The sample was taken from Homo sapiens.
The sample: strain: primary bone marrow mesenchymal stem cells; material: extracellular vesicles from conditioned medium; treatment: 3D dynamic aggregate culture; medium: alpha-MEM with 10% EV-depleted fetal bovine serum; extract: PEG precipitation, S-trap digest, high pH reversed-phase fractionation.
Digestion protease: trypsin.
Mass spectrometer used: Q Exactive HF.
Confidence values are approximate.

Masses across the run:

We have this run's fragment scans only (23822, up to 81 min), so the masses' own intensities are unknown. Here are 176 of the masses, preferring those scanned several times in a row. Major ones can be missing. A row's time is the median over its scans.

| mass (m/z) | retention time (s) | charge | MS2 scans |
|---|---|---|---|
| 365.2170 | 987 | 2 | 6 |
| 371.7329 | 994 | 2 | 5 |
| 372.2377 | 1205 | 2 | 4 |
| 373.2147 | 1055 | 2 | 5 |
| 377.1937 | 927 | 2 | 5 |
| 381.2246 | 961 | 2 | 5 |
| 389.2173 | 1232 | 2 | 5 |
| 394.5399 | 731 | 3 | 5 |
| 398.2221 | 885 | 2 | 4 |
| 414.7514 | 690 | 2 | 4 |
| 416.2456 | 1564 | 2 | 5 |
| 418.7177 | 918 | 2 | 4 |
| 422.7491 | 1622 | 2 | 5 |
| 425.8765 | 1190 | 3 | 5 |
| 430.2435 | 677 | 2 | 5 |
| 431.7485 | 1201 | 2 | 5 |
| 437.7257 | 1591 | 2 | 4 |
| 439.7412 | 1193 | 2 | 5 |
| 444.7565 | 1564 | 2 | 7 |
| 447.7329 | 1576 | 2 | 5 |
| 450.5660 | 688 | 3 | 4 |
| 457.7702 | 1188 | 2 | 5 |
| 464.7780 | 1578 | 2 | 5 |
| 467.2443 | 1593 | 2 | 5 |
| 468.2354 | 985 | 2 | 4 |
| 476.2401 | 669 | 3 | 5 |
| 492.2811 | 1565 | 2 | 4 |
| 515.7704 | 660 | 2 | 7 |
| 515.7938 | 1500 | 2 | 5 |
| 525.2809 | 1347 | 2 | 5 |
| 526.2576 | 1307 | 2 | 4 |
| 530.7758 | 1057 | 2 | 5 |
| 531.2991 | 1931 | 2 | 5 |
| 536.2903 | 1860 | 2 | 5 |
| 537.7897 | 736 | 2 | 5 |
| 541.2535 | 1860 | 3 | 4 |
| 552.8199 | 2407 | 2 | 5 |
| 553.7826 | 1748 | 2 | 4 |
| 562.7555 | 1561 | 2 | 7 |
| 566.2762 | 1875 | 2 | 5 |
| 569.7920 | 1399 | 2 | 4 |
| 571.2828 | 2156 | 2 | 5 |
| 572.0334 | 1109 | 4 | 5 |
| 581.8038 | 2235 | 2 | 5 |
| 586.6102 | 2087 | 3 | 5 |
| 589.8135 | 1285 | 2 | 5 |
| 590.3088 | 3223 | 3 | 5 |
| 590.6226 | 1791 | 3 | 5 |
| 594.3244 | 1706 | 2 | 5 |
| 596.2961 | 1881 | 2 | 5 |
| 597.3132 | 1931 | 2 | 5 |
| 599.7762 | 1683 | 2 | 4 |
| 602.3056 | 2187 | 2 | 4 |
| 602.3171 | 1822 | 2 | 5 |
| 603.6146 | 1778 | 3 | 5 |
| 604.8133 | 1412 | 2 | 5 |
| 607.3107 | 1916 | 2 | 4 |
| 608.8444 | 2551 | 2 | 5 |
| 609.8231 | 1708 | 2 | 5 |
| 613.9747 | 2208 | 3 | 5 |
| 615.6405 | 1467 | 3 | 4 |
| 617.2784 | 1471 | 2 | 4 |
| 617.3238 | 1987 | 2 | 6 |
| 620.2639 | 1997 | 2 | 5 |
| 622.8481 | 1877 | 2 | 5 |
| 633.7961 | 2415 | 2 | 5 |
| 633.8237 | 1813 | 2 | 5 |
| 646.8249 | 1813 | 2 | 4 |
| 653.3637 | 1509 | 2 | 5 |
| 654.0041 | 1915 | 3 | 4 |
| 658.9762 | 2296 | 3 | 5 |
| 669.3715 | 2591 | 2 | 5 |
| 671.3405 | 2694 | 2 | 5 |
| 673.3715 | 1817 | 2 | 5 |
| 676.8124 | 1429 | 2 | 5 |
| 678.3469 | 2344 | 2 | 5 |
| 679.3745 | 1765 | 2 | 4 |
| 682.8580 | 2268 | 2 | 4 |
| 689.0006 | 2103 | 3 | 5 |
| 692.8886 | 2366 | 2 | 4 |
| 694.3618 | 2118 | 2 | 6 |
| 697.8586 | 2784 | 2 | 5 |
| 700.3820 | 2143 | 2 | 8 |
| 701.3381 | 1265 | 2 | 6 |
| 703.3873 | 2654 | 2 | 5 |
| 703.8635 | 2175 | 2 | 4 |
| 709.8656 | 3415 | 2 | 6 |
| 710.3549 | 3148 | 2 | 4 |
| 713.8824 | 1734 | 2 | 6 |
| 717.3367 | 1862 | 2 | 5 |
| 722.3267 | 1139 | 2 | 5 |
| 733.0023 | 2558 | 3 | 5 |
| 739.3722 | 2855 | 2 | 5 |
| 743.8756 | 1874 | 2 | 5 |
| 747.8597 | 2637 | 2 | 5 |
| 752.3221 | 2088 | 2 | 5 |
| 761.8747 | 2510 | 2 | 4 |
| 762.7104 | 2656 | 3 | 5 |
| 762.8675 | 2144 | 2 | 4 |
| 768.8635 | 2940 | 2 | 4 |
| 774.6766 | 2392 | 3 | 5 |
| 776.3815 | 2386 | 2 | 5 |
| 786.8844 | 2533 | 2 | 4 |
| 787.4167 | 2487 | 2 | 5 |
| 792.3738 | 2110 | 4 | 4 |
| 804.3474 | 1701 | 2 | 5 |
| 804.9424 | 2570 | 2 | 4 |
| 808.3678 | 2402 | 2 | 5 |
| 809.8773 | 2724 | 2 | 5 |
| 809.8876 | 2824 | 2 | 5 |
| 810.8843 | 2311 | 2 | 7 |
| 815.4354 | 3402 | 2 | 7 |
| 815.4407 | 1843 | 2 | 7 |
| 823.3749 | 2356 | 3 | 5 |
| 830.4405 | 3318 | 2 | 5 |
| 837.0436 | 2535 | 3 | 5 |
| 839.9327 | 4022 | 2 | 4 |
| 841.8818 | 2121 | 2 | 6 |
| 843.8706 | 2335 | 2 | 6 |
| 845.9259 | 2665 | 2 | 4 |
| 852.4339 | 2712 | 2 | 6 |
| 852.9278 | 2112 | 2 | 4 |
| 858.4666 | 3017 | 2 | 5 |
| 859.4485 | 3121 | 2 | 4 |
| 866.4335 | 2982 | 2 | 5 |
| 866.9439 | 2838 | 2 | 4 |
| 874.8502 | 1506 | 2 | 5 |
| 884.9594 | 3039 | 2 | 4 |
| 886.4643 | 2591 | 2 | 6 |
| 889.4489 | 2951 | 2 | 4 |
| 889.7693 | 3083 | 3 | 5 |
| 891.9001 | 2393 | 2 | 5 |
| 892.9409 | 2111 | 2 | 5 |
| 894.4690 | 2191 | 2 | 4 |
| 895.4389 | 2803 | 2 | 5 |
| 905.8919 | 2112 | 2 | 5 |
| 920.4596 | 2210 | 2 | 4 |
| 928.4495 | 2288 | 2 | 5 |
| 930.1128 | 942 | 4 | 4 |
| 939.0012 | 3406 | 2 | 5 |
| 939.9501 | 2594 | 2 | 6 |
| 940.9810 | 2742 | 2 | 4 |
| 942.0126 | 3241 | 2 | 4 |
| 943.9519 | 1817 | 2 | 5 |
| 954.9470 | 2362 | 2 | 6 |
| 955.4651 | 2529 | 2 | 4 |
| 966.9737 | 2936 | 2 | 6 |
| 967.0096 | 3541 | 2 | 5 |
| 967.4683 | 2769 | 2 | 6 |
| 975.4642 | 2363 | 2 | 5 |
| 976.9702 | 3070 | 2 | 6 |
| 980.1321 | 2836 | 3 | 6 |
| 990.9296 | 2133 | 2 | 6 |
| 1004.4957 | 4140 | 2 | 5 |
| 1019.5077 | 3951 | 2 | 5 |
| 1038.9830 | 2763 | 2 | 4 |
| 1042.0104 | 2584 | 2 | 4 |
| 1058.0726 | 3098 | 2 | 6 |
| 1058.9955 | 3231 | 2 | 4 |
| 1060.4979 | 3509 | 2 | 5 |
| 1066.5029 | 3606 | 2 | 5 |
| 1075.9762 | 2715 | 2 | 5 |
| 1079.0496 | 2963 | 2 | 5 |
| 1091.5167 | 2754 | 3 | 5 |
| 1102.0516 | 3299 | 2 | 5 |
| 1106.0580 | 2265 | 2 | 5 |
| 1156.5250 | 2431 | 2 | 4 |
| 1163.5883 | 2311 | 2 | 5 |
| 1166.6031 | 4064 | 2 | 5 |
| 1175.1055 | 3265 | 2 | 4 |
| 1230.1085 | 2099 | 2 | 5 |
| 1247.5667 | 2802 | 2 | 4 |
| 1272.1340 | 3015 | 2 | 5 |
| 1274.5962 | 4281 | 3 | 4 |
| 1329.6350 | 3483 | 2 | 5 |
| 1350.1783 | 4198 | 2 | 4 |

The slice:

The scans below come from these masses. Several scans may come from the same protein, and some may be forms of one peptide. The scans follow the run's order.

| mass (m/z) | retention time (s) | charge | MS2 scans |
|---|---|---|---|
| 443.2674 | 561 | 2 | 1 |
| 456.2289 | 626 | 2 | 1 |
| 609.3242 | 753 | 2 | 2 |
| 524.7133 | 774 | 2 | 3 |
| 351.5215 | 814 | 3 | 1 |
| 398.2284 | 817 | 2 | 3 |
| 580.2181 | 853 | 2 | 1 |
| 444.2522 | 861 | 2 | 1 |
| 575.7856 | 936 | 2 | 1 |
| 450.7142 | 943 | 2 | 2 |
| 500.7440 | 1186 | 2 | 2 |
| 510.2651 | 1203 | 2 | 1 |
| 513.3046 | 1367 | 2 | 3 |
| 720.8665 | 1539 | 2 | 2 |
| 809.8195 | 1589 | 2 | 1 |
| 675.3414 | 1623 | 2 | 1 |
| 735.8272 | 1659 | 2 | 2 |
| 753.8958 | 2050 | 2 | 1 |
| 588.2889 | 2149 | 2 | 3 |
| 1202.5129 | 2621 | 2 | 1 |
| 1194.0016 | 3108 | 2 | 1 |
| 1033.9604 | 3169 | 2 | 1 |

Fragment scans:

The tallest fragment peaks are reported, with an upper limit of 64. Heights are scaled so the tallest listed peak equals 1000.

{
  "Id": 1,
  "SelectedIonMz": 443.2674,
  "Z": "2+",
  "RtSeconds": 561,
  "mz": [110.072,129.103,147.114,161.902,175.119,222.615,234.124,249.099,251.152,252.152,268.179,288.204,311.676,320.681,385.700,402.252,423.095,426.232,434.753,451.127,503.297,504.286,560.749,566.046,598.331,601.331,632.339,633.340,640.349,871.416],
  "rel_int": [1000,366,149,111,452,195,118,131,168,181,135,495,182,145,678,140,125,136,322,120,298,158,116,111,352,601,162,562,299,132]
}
Interpreted peaks: 175.119 (y(1)), 288.204 (y(2)), 504.286 (y(4)), 601.331 (y(5)), 598.331 (b(5)), 268.179 (b(2)-NH3), 434.753 (parent-NH3²⁺)
Best hit: KRPSELR, 95%
Source protein: von Willebrand factor (VWF, P04275)

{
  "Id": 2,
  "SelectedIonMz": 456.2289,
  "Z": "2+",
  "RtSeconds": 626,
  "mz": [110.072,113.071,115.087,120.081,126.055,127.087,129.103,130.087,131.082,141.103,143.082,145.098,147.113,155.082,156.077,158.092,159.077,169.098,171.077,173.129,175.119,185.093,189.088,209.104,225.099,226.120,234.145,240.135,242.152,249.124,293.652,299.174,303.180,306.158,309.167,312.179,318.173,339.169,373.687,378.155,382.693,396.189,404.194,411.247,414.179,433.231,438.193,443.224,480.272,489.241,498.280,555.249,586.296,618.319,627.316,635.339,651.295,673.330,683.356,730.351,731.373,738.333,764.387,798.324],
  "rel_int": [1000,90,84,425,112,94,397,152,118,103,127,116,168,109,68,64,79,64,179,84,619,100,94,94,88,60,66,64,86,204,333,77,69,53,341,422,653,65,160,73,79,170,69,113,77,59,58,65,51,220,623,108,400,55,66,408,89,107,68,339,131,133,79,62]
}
Interpreted peaks: 175.119 (y(1)), 312.179 (y(2)), 411.247 (y(3)), 498.280 (y(4)), 635.339 (y(5)), 318.173 (y(5)²⁺), 764.387 (y(6)), 382.693 (y(6)²⁺), 414.179 (b(3)), 158.092 (y(1)-NH3), 480.272 (y(4)-H2O), 309.167 (y(5)-H2O²⁺), 373.687 (y(6)-H2O²⁺), 249.124 (a(2)), 225.099 (internal HS), 110.072 (imm. H), 120.081 (imm. F)
Best hit: FEHSVHR, 99%
Source protein: 5'-nucleotidase (NT5E, P21589)

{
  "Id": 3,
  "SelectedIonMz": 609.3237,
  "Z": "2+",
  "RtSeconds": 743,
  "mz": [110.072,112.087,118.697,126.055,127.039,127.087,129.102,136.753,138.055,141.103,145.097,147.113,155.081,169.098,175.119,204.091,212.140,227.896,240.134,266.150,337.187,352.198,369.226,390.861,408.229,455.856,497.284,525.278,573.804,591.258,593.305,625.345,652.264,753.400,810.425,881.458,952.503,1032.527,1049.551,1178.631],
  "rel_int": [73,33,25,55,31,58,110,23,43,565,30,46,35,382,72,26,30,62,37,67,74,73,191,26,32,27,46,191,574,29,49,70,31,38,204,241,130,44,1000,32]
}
Interpreted peaks: 175.119 (y(1)), 369.226 (y(3)), 497.284 (y(4)), 625.345 (y(5)), 753.400 (y(6)), 810.425 (y(7)), 881.458 (y(8)), 952.503 (y(9)), 1049.551 (y(10)), 525.278 (y(10)²⁺), 573.804 (y(11)²⁺), 169.098 (b(2)), 266.150 (b(3)), 337.187 (b(4)), 408.229 (b(5)), 593.305 (b(7)), 352.198 (y(3)-NH3), 1032.527 (y(10)-NH3), 141.103 (a(2)), 240.134 (internal PAA), 112.087 (imm. R-NH3)
Best hit: APPAAGQQQPPR, 99%
Source protein: Protein-lysine 6-oxidase (LOX, P28300)

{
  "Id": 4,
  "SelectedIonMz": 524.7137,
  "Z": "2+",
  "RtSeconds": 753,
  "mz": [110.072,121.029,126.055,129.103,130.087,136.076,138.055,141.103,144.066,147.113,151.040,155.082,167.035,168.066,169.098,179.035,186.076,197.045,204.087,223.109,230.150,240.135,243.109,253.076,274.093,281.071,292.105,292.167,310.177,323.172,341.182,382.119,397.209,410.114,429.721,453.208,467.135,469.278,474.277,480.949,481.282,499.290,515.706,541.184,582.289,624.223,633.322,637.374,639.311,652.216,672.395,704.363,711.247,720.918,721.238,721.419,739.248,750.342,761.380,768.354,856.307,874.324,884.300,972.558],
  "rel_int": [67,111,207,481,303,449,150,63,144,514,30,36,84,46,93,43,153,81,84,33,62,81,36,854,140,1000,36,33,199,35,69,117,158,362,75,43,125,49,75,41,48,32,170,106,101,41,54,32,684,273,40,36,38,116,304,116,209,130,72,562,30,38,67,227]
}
Interpreted peaks: 147.113 (y(1)), 310.177 (y(2)), 397.209 (y(3)), 129.103 (y(1)-H2O), 130.087 (y(1)-NH3), 292.167 (y(2)-H2O), 639.311 (y(5)-H2O), 721.238 (b(6)-H2O), 515.706 (parent-H2O²⁺), 136.076 (imm. Y)
Best hit: C[+57.0215]AC[+57.0215]PYSYK, 85%
Source protein: Slit homolog 3 protein (SLIT3, O75094)

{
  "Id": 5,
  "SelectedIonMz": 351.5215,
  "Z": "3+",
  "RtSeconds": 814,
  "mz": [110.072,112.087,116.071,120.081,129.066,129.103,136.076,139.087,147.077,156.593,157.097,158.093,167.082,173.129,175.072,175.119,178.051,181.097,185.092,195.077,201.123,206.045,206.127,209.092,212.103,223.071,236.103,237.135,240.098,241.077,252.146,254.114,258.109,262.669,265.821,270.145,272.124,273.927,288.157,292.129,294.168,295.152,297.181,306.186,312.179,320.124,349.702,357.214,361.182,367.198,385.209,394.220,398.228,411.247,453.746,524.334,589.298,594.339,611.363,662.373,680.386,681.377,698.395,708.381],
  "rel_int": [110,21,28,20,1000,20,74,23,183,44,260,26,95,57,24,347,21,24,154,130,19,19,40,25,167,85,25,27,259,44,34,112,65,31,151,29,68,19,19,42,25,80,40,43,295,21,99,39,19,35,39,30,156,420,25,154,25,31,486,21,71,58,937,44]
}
Interpreted peaks: 175.119 (y(1)), 312.179 (y(2)), 156.593 (y(2)²⁺), 411.247 (y(3)), 206.127 (y(3)²⁺), 524.334 (y(4)), 262.669 (y(4)²⁺), 611.363 (y(5)), 306.186 (y(5)²⁺), 698.395 (y(6)), 349.702 (y(6)²⁺), 398.228 (y(7)²⁺), 265.821 (y(7)³⁺), 258.109 (b(2)), 158.093 (y(1)-NH3), 294.168 (y(2)-H2O), 295.152 (y(2)-NH3), 394.220 (y(3)-NH3), 594.339 (y(5)-NH3), 297.181 (y(5)-H2O²⁺), 680.386 (y(6)-H2O), 453.746 (y(8)-NH3²⁺), 240.098 (b(2)-H2O), 147.077 (internal SS-CO), 157.097 (internal PS-CO), 167.082 (internal PS-H2O), 173.129 (internal SI-CO), 175.072 (internal SS), 185.092 (internal PS), 201.123 (internal SI), 237.135 (internal VH), 254.114 (internal PSS-H2O), 270.145 (internal SSI-H2O), 272.124 (internal PSS), 288.157 (internal SSI), 385.209 (internal PSSI), 110.072 (imm. H), 112.087 (imm. R-NH3)
Best hit: EQPSSIVHR, 99%
Source protein: EGF-containing fibulin-like extracellular matrix protein 2 (EFEMP2, O95967)

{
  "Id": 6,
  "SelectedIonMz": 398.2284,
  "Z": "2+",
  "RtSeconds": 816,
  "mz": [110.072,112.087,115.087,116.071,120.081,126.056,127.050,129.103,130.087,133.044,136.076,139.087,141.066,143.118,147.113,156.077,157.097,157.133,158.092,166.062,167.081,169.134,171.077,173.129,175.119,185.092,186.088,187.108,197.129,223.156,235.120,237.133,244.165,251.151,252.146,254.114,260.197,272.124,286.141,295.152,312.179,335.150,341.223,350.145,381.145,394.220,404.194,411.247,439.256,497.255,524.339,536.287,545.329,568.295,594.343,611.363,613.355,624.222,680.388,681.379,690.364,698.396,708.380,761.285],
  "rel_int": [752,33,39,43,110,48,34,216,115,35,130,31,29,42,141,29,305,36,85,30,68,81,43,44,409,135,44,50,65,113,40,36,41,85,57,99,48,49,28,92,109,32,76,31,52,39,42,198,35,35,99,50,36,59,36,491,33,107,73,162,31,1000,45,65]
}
Against scan 5, the neutral mass is about 257.10 Da lighter. Shared peaks include that scan's y(1), y(2), y(3), y(5) and y(6).
Interpreted peaks: 175.119 (y(1)), 312.179 (y(2)), 411.247 (y(3)), 611.363 (y(5)), 698.396 (y(6)), 185.092 (b(2)), 272.124 (b(3)), 158.092 (y(1)-NH3), 295.152 (y(2)-NH3), 394.220 (y(3)-NH3), 594.343 (y(5)-NH3), 680.388 (y(6)-H2O), 167.081 (b(2)-H2O), 254.114 (b(3)-H2O), 157.097 (a(2)), 110.072 (imm. H), 112.087 (imm. R-NH3)
Best hit: PSSIVHR, 99%
Source protein: EGF-containing fibulin-like extracellular matrix protein 2 (EFEMP2, O95967)

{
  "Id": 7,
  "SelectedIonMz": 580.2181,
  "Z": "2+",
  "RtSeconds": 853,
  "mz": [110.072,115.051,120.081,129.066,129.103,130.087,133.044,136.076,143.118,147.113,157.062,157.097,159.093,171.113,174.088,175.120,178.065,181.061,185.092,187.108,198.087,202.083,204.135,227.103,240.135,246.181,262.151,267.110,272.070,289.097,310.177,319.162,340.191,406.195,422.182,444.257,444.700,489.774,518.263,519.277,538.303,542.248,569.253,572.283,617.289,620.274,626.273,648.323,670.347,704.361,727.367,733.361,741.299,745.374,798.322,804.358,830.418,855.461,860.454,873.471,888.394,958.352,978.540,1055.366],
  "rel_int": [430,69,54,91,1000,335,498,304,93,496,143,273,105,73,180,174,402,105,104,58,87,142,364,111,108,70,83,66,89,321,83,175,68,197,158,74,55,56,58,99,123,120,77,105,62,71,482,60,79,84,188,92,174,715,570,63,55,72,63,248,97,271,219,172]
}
Interpreted peaks: 175.120 (y(1)), 262.151 (y(2)), 422.182 (y(3)), 569.253 (y(4)), 626.273 (y(5)), 741.299 (y(6)), 798.322 (y(7)), 958.352 (y(8)), 202.083 (b(2)), 174.088 (a(2)), 120.081 (imm. F), 133.044 (imm. C(cam))
Best hit: NSC[+57.0215]GDGFC[+57.0215]SR, 99%
Source protein: Fibrillin-2 (FBN2, P35556)

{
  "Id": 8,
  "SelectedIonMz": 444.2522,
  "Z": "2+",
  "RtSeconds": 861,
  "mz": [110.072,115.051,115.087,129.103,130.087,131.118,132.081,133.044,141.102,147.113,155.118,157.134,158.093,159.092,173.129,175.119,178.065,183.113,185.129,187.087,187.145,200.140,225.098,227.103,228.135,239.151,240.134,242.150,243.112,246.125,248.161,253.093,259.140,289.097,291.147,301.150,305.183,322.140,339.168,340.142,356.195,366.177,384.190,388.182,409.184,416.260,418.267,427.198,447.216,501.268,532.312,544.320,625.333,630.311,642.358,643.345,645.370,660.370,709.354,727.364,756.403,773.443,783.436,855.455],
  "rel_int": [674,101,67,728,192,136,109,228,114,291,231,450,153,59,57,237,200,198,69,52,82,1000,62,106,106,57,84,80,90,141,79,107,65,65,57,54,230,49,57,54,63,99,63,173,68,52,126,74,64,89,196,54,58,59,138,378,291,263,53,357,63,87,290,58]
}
Interpreted peaks: 147.113 (y(1)), 418.267 (y(4)), 532.312 (y(5)), 660.370 (y(6)), 228.135 (b(2)), 356.195 (b(3)), 129.103 (y(1)-H2O), 130.087 (y(1)-NH3), 642.358 (y(6)-H2O), 643.345 (y(6)-NH3), 339.168 (b(3)-NH3), 200.140 (a(2))
Best hit: NLQNSLAK, 98%
Source protein: Unconventional myosin-Vc (MYO5C, Q9NQX4)

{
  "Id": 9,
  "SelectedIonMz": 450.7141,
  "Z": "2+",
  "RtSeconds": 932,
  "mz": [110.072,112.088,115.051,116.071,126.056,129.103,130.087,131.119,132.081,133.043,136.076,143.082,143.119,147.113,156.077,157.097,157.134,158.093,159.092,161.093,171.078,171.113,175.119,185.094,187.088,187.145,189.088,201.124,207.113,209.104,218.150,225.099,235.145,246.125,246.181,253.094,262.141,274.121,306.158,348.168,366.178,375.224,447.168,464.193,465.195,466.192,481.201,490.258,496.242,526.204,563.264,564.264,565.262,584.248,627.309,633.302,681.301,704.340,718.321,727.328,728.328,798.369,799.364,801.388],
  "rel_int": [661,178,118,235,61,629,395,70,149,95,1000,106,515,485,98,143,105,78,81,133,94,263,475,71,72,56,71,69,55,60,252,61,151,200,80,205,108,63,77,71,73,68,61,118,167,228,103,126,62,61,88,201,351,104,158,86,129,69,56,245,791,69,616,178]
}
Interpreted peaks: 147.113 (y(1)), 262.141 (y(2)), 375.224 (y(3)), 490.258 (y(4)), 627.309 (y(5)), 274.121 (b(2)), 526.204 (b(4)), 129.103 (y(1)-H2O), 130.087 (y(1)-NH3), 246.125 (a(2)), 110.072 (imm. H), 159.092 (imm. W)
Best hit: SWHDIDK, 99%
Source protein: Protein transport protein Sec23A (SEC23A, Q15436)

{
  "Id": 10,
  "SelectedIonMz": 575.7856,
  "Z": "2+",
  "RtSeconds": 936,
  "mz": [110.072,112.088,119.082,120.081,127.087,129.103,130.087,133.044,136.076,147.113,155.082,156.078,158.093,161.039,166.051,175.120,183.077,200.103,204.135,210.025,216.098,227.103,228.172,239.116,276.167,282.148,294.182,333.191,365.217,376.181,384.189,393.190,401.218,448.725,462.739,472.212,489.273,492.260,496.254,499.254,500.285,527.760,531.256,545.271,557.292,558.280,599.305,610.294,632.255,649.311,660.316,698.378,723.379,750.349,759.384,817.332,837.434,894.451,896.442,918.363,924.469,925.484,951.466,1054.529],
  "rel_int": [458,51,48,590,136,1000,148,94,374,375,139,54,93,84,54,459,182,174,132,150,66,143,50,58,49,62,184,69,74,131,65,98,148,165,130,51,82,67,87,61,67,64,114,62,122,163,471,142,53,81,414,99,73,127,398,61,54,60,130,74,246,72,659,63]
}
Interpreted peaks: 175.120 (y(1)), 333.191 (y(3)), 496.254 (y(4)), 610.294 (y(5)), 723.379 (y(6)), 837.434 (y(7)), 894.451 (y(8)), 951.466 (y(9)), 200.103 (b(2)), 158.093 (y(1)-NH3), 531.256 (y(10)-H2O²⁺), 183.077 (b(2)-NH3), 239.116 (b(3)-H2O), 112.088 (imm. R-NH3), 136.076 (imm. Y)
Best hit: AQGGNLNYSAR, 99%
Source protein: Lysosomal dipeptide transporter MFSD1 (MFSD1, Q9H3U5)

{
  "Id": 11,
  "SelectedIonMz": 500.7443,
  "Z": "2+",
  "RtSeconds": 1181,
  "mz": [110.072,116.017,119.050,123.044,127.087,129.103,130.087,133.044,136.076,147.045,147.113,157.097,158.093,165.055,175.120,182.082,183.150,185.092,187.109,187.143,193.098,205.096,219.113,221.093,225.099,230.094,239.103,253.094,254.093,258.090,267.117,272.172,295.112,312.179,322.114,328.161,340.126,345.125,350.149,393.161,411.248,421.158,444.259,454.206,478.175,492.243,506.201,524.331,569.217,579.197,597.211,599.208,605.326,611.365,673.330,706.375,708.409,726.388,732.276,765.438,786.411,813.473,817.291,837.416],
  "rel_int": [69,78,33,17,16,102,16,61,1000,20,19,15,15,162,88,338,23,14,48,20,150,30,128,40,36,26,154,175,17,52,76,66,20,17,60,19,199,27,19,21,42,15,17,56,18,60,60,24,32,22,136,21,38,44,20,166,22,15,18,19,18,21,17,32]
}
Interpreted peaks: 175.120 (y(1)), 492.243 (y(4)), 605.326 (y(5)), 706.375 (y(6)), 837.416 (y(7)), 295.112 (b(2)), 158.093 (y(1)-NH3), 267.117 (a(2)), 136.076 (imm. Y)
Best hit: YMTITSER, 99%
Source protein: EGF-containing fibulin-like extracellular matrix protein 2 (EFEMP2, O95967)
Likely also present: QEYDEAGPSIVHR/3 at m/z 500.91, with 312.179 (y(2)), 411.248 (y(3)), 524.331 (y(4)), 611.365 (y(5)), 765.438 (y(7))

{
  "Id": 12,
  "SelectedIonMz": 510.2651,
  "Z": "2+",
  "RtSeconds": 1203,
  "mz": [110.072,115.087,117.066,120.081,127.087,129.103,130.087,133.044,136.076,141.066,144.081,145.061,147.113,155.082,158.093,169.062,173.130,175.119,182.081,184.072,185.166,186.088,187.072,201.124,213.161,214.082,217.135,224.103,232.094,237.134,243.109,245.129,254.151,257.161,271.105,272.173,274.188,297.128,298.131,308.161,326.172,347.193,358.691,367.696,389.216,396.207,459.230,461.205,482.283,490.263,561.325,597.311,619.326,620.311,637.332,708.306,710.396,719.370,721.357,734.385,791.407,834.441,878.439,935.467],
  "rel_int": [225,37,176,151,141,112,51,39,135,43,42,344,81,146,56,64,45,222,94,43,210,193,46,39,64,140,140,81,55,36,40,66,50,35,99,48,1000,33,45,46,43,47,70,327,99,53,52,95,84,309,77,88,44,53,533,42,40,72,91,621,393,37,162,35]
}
Interpreted peaks: 147.113 (y(1)), 347.193 (y(3)), 561.325 (y(5)), 721.357 (y(6)), 834.441 (y(7)), 186.088 (b(2)), 129.103 (y(1)-H2O), 130.087 (y(1)-NH3), 169.062 (b(2)-NH3), 158.093 (a(2)), 133.044 (imm. C(cam))
Best hit: ANLC[+57.0215]TLAEK, 90%
Source protein: Tumor necrosis factor receptor superfamily member 6 (FAS, P25445)

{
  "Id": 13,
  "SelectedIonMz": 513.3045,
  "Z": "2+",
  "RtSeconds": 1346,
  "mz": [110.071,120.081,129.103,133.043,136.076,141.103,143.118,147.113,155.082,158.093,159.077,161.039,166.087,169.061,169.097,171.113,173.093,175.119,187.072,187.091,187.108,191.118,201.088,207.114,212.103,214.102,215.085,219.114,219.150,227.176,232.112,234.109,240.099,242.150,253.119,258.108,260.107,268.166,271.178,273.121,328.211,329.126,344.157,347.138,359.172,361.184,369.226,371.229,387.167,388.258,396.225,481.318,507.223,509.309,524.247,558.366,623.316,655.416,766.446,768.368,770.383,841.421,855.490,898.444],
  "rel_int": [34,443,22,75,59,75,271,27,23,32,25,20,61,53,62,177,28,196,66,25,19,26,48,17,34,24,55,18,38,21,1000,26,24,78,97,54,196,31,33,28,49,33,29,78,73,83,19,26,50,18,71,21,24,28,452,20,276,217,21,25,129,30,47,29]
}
Interpreted peaks: 147.113 (y(1)), 388.258 (y(3)), 558.366 (y(5)), 655.416 (y(6)), 328.211 (y(6)²⁺), 855.490 (y(8)), 171.113 (b(2)), 242.150 (b(3)), 129.103 (y(1)-H2O), 371.229 (y(3)-NH3), 766.446 (y(7)-H2O), 143.118 (a(2))
Best hit: AVAEPGIQLK, 99%
Source protein: Thrombospondin-4 (THBS4, P35443) (or a close relative)

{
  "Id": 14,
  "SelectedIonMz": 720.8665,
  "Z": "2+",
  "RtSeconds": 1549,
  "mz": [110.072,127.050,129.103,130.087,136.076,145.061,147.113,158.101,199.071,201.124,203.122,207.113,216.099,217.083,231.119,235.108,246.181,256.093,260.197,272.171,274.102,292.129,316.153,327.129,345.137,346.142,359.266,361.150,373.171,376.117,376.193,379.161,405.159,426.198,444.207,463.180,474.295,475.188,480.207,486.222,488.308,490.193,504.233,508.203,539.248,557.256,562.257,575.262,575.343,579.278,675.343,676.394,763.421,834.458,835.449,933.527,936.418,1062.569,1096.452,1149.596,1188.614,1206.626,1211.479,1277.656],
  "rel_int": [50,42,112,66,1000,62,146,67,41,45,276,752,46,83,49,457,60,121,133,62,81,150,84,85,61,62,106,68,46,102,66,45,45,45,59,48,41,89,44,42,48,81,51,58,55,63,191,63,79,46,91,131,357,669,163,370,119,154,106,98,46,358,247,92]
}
Interpreted peaks: 147.113 (y(1)), 260.197 (y(2)), 359.266 (y(3)), 488.308 (y(4)), 575.343 (y(5)), 676.394 (y(6)), 763.421 (y(7)), 834.458 (y(8)), 933.527 (y(9)), 1062.569 (y(10)), 1149.596 (y(11)), 1206.626 (y(12)), 1277.656 (y(13)), 235.108 (b(2)), 292.129 (b(3)), 379.161 (b(4)), 508.203 (b(5)), 129.103 (y(1)-H2O), 130.087 (y(1)-NH3), 1188.614 (y(12)-H2O), 361.150 (b(4)-H2O), 490.193 (b(5)-H2O), 207.113 (a(2)), 480.207 (a(5)), 127.050 (internal GS-H2O), 145.061 (internal GS), 199.071 (internal SQ[+0.9840]-H2O), 216.099 (internal AGS), 217.083 (internal SQ[+0.9840]), 256.093 (internal GSQ[+0.9840]-H2O), 274.102 (internal GSQ[+0.9840]), 316.153 (internal SQ[+0.9840]V), 373.171 (internal GSQ[+0.9840]V), 136.076 (imm. Y)
Best hit: YAGSQ[+0.9840]VASTSEVLK, 99%
Source protein: von Willebrand factor (VWF, P04275)

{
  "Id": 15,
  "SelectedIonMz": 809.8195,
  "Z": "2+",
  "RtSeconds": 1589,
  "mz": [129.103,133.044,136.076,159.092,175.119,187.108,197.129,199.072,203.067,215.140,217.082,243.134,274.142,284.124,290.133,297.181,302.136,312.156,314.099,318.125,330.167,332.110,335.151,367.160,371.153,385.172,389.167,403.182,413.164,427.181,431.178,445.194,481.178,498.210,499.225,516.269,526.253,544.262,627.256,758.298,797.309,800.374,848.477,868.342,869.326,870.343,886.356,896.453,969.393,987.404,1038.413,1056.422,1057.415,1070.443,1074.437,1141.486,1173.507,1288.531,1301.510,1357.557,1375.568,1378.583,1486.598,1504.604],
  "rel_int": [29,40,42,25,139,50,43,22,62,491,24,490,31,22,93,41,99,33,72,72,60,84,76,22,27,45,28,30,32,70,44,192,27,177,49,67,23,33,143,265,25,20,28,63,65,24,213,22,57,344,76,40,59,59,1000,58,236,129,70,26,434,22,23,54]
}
Interpreted peaks: 175.119 (y(1)), 797.309 (y(6)), 868.342 (y(7)), 969.393 (y(8)), 1070.443 (y(9)), 1141.486 (y(10)), 1301.510 (y(11)), 318.125 (b(2)), 290.133 (a(2)), 133.044 (imm. C(cam)), 136.076 (imm. Y), 159.092 (imm. W)
Best hit: MWC[+57.0215]ATTANYDDDR, 90%
Source protein: 72 kDa type IV collagenase (MMP2, P08253)

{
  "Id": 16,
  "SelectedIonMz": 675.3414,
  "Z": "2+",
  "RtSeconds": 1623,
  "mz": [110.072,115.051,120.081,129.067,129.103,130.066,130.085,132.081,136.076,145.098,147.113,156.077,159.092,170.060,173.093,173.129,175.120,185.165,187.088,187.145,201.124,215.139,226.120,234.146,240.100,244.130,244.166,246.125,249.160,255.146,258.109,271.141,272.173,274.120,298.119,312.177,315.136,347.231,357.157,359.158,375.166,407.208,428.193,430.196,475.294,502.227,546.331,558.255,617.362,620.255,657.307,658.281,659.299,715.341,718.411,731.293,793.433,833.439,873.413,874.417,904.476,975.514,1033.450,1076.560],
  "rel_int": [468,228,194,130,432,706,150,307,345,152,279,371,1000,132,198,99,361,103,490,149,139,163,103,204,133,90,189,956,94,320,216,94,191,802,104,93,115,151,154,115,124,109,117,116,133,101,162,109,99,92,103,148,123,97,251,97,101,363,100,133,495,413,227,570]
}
Interpreted peaks: 147.113 (y(1)), 234.146 (y(2)), 347.231 (y(3)), 475.294 (y(4)), 546.331 (y(5)), 617.362 (y(6)), 718.411 (y(7)), 833.439 (y(8)), 904.476 (y(9)), 975.514 (y(10)), 1076.560 (y(11)), 274.120 (b(2)), 375.166 (b(3)), 129.103 (y(1)-H2O), 130.085 (y(1)-NH3), 357.157 (b(3)-H2O), 428.193 (b(4)-H2O), 246.125 (a(2)), 145.098 (internal TA-CO), 173.093 (internal TA), 173.129 (internal IS-CO), 201.124 (internal IS), 226.120 (internal TAA-H2O), 244.130 (internal TAA), 258.109 (internal AAD), 271.141 (internal AAQ), 359.158 (internal TAAD), 159.092 (imm. W)
Best hit: SWTAADTAAQISK, 99%
Source protein: HLA class I histocompatibility antigen, alpha chain G (HLA-G, P17693)

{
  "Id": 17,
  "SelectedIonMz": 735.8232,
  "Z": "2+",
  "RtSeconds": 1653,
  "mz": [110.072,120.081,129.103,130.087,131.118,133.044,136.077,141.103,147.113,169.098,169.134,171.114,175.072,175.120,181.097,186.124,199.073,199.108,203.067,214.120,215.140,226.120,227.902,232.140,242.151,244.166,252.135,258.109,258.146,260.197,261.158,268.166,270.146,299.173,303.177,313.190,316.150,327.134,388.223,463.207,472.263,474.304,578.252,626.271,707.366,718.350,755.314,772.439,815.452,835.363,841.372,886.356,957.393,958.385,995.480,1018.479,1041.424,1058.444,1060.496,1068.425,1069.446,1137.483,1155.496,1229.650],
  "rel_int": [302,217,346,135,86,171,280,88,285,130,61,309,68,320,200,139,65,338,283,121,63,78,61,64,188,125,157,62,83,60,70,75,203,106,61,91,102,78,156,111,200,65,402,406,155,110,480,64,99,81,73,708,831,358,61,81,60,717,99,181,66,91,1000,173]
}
Interpreted peaks: 175.120 (y(1)), 303.177 (y(2)), 463.207 (y(3)), 626.271 (y(4)), 755.314 (y(5)), 886.356 (y(6)), 957.393 (y(7)), 1058.444 (y(8)), 1155.496 (y(9)), 578.252 (y(9)²⁺), 203.067 (b(2)), 316.150 (b(3)), 1041.424 (y(8)-NH3), 1137.483 (y(9)-H2O), 175.072 (a(2)), 171.114 (internal PT-CO), 181.097 (internal PT-H2O), 199.108 (internal PT), 252.135 (internal PTA-H2O), 270.146 (internal PTA), 133.044 (imm. C(cam)), 136.077 (imm. Y)
Best hit: SDLPTAMEYC[+57.0215]QR, 99%
Source protein: Integrin alpha-11 (ITGA11, Q9UKX5)

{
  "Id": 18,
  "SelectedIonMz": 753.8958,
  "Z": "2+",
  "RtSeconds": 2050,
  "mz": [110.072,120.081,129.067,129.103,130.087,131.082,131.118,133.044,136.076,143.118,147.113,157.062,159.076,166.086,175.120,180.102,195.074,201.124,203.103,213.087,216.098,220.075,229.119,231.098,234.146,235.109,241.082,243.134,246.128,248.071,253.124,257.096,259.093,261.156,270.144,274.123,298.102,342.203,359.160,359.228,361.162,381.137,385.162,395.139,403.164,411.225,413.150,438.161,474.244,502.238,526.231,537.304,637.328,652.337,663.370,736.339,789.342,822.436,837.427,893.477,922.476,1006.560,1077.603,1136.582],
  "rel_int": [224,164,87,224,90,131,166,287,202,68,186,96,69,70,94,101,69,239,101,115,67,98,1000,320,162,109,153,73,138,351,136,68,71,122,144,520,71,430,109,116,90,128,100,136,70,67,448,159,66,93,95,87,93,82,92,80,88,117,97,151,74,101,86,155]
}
Interpreted peaks: 147.113 (y(1)), 261.156 (y(2)), 537.304 (y(4)), 652.337 (y(5)), 822.436 (y(7)), 893.477 (y(8)), 1006.560 (y(9)), 1077.603 (y(10)), 231.098 (b(2)), 359.160 (b(3)), 129.103 (y(1)-H2O), 130.087 (y(1)-NH3), 213.087 (b(2)-H2O), 203.103 (a(2)), 136.076 (imm. Y)
Best hit: TEQAALAAVDYINK, 99%
Source protein: Alpha-2-HS-glycoprotein (AHSG, P12763, Bos taurus), a common contaminant

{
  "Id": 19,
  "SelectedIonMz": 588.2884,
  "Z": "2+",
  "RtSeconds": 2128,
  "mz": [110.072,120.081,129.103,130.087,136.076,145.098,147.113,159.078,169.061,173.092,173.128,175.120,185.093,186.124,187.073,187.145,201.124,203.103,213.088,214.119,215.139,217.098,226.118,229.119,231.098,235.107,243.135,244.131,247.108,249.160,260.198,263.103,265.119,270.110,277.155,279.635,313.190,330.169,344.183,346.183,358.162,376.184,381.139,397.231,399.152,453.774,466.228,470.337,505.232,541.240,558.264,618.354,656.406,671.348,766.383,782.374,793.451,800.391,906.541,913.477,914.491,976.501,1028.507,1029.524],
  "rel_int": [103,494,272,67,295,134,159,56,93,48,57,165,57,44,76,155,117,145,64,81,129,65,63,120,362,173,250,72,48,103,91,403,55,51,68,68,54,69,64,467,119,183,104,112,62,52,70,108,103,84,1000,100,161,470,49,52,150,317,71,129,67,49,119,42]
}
Interpreted peaks: 175.120 (y(1)), 346.183 (y(3)), 558.264 (y(5)), 279.635 (y(5)²⁺), 671.348 (y(6)), 800.391 (y(7)), 913.477 (y(8)), 1028.507 (y(9)), 263.103 (b(2)), 376.184 (b(3)), 505.232 (b(4)), 541.240 (y(5)-NH3), 782.374 (y(7)-H2O), 235.107 (a(2)), 185.093 (internal PD-CO), 201.124 (internal DL-CO), 213.088 (internal PD), 215.139 (internal LE-CO), 229.119 (internal DL), 243.135 (internal LE), 270.110 (internal PDG), 358.162 (internal DLE), 120.081 (imm. F)
Best hit: FDLELPDGNR, 99%
Source protein: A disintegrin and metalloproteinase with thrombospondin motifs 13 (ADAMTS13, Q76LX8)

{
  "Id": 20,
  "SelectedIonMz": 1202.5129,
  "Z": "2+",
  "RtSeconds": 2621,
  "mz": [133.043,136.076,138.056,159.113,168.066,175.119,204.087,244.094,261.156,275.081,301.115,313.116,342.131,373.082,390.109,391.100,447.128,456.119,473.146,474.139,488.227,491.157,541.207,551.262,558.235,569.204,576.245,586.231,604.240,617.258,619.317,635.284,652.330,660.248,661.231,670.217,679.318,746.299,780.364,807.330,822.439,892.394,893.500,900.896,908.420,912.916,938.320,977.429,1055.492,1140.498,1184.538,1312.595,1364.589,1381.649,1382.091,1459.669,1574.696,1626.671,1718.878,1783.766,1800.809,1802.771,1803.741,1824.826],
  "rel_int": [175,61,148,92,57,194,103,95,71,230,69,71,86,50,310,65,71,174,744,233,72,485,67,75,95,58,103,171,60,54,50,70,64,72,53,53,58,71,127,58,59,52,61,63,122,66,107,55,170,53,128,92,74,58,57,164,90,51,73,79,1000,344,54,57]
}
Interpreted peaks: 175.119 (y(1)), 551.262 (y(4)), 679.318 (y(5)), 780.364 (y(6)), 908.420 (y(7)), 1055.492 (y(8)), 1184.538 (y(9)), 1312.595 (y(10)), 1459.669 (y(11)), 1574.696 (y(12)), 900.896 (y(14)²⁺), 275.081 (b(2)), 390.109 (b(3)), 491.157 (b(4)), 604.240 (b(5)), 1783.766 (y(14)-NH3), 892.394 (y(14)-NH3²⁺), 373.082 (b(3)-NH3), 473.146 (b(4)-H2O), 586.231 (b(5)-H2O), 133.043 (a(1)), 576.245 (a(5)), 342.131 (internal PED), 617.258 (internal PEDFQ), 746.299 (internal PEDFQE)
Best hit: C[+57.0215]NDTIPEDFQEFQTQNFDR, 99%
Source protein: Thrombospondin-4 (THBS4, P35443)

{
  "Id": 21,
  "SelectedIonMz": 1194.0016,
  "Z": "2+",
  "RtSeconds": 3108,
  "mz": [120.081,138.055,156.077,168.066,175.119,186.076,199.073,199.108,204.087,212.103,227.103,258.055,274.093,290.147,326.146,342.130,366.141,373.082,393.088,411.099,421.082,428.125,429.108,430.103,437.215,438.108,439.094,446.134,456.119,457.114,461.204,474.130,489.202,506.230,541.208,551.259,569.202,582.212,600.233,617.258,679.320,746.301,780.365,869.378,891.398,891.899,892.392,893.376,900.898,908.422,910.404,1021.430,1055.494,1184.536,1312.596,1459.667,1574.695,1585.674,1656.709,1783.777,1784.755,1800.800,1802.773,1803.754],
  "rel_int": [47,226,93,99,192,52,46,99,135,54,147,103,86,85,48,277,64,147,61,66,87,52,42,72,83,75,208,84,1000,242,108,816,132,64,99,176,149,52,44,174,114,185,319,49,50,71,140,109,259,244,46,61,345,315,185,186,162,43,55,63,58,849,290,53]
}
Compared with scan 20, this peptide measures about 17.02 Da lighter. The peaks in common include scan 20's y(6), y(7), y(8), y(9), y(10), y(11), y(12) and y(14)²⁺. Shifted by that mass: that scan's b(2) to 258.055, b(3) to 373.082, b(4) to 474.130.
Interpreted peaks: 175.119 (y(1)), 290.147 (y(2)), 437.215 (y(3)), 551.259 (y(4)), 679.320 (y(5)), 780.365 (y(6)), 908.422 (y(7)), 1055.494 (y(8)), 1184.536 (y(9)), 1312.596 (y(10)), 1459.667 (y(11)), 1574.695 (y(12)), 1800.800 (y(14)), 900.898 (y(14)²⁺), 258.055 (b(2)), 373.082 (b(3)), 474.130 (b(4)), 891.398 (y(7)-NH3), 891.899 (y(14)-H2O²⁺), 892.392 (y(14)-NH3²⁺), 456.119 (b(4)-H2O), 569.202 (b(5)-H2O), 446.134 (a(4)), 199.108 (internal PE-CO), 227.103 (internal PE), 342.130 (internal PED), 489.202 (internal PEDF), 506.230 (internal EFQT), 617.258 (internal PEDFQ), 746.301 (internal PEDFQE), 120.081 (imm. F)
Best hit: C[+57.0215]N[-17.0265]DTIPEDFQEFQTQNFDR, 75%
Source protein: Thrombospondin-4 (THBS4, P35443), if the peptide is right

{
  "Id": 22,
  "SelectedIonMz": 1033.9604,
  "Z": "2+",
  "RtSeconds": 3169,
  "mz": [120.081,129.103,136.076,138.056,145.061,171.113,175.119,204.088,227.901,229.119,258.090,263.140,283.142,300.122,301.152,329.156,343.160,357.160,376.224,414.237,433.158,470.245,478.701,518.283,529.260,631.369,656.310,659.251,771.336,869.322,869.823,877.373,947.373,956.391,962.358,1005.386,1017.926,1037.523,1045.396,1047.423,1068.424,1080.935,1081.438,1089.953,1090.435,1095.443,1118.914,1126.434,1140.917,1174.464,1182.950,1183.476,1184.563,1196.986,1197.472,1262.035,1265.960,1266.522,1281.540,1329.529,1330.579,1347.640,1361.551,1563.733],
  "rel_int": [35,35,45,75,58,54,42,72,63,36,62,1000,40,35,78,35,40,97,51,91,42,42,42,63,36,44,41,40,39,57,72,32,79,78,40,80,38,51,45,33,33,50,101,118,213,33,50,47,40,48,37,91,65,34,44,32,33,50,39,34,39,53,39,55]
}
Interpreted peaks: 518.283 (y(4)), 631.369 (y(5)), 1037.523 (y(8)), 1184.563 (y(9)), 1347.640 (y(10)), 1563.733 (y(12)), 433.158 (b(4)), 129.103 (y(1)-H2O), 300.122 (b(3)-H2O), 120.081 (imm. F), 136.076 (imm. Y)
Best hit: TSEDASEYFENYIEELK, 90%
Source protein: Protein mono-ADP-ribosyltransferase PARP4 (PARP4, Q9UKK3)

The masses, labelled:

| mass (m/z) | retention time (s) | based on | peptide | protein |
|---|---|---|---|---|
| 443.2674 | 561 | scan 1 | KRPSELR | VWF |
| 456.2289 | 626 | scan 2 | FEHSVHR | NT5E |
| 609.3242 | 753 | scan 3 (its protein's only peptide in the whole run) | APPAAGQQQPPR | LOX (rests on one peptide) |
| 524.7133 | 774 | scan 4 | C[+57.0215]AC[+57.0215]PYSYK | SLIT3 |
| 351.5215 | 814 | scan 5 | EQPSSIVHR | EFEMP2 |
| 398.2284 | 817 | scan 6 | PSSIVHR | EFEMP2 |
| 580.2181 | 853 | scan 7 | NSC[+57.0215]GDGFC[+57.0215]SR | FBN2 |
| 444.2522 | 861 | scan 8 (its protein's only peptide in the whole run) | NLQNSLAK | MYO5C (rests on one peptide) |
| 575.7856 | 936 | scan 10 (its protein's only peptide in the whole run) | AQGGNLNYSAR | MFSD1 (rests on one peptide) |
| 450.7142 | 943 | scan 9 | SWHDIDK | SEC23A |
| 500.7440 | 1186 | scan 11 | YMTITSER | EFEMP2 |
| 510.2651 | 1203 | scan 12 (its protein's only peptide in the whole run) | ANLC[+57.0215]TLAEK | FAS (rests on one peptide) |
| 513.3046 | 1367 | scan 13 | AVAEPGIQLK | THBS4 (or a close relative) |
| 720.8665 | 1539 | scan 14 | YAGSQ[+0.9840]VASTSEVLK | VWF |
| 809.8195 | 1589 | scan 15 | MWC[+57.0215]ATTANYDDDR | MMP2 |
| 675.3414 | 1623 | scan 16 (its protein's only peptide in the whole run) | SWTAADTAAQISK | HLA-G (rests on one peptide) |
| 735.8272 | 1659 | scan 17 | SDLPTAMEYC[+57.0215]QR | ITGA11 |
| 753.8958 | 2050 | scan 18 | TEQAALAAVDYINK | AHSG of Bos taurus, a contaminant |
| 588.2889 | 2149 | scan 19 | FDLELPDGNR | ADAMTS13 |
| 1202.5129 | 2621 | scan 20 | C[+57.0215]NDTIPEDFQEFQTQNFDR | THBS4 |
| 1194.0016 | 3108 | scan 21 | C[+57.0215]N[-17.0265]DTIPEDFQEFQTQNFDR (uncertain) | THBS4, if the peptide is right |
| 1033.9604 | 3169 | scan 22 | TSEDASEYFENYIEELK | PARP4 |

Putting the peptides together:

- Scans 1 and 14: 2 peptides of von Willebrand factor (VWF, P04275). These scans cover residues 1335-1341 and 1349-1362 of its 2813 residues.
- Scans 5, 6 and 11: 3 peptides of EGF-containing fibulin-like extracellular matrix protein 2 (EFEMP2, O95967). These scans cover residues 338-354 of its 443 residues.
- Scans 13 and 20: 2 peptides of Thrombospondin-4 (THBS4, P35443). These scans cover residues 828-837 and 940-958 of its 961 residues. 1 of the peptides could also come from a close relative. Scan 21 may belong here too.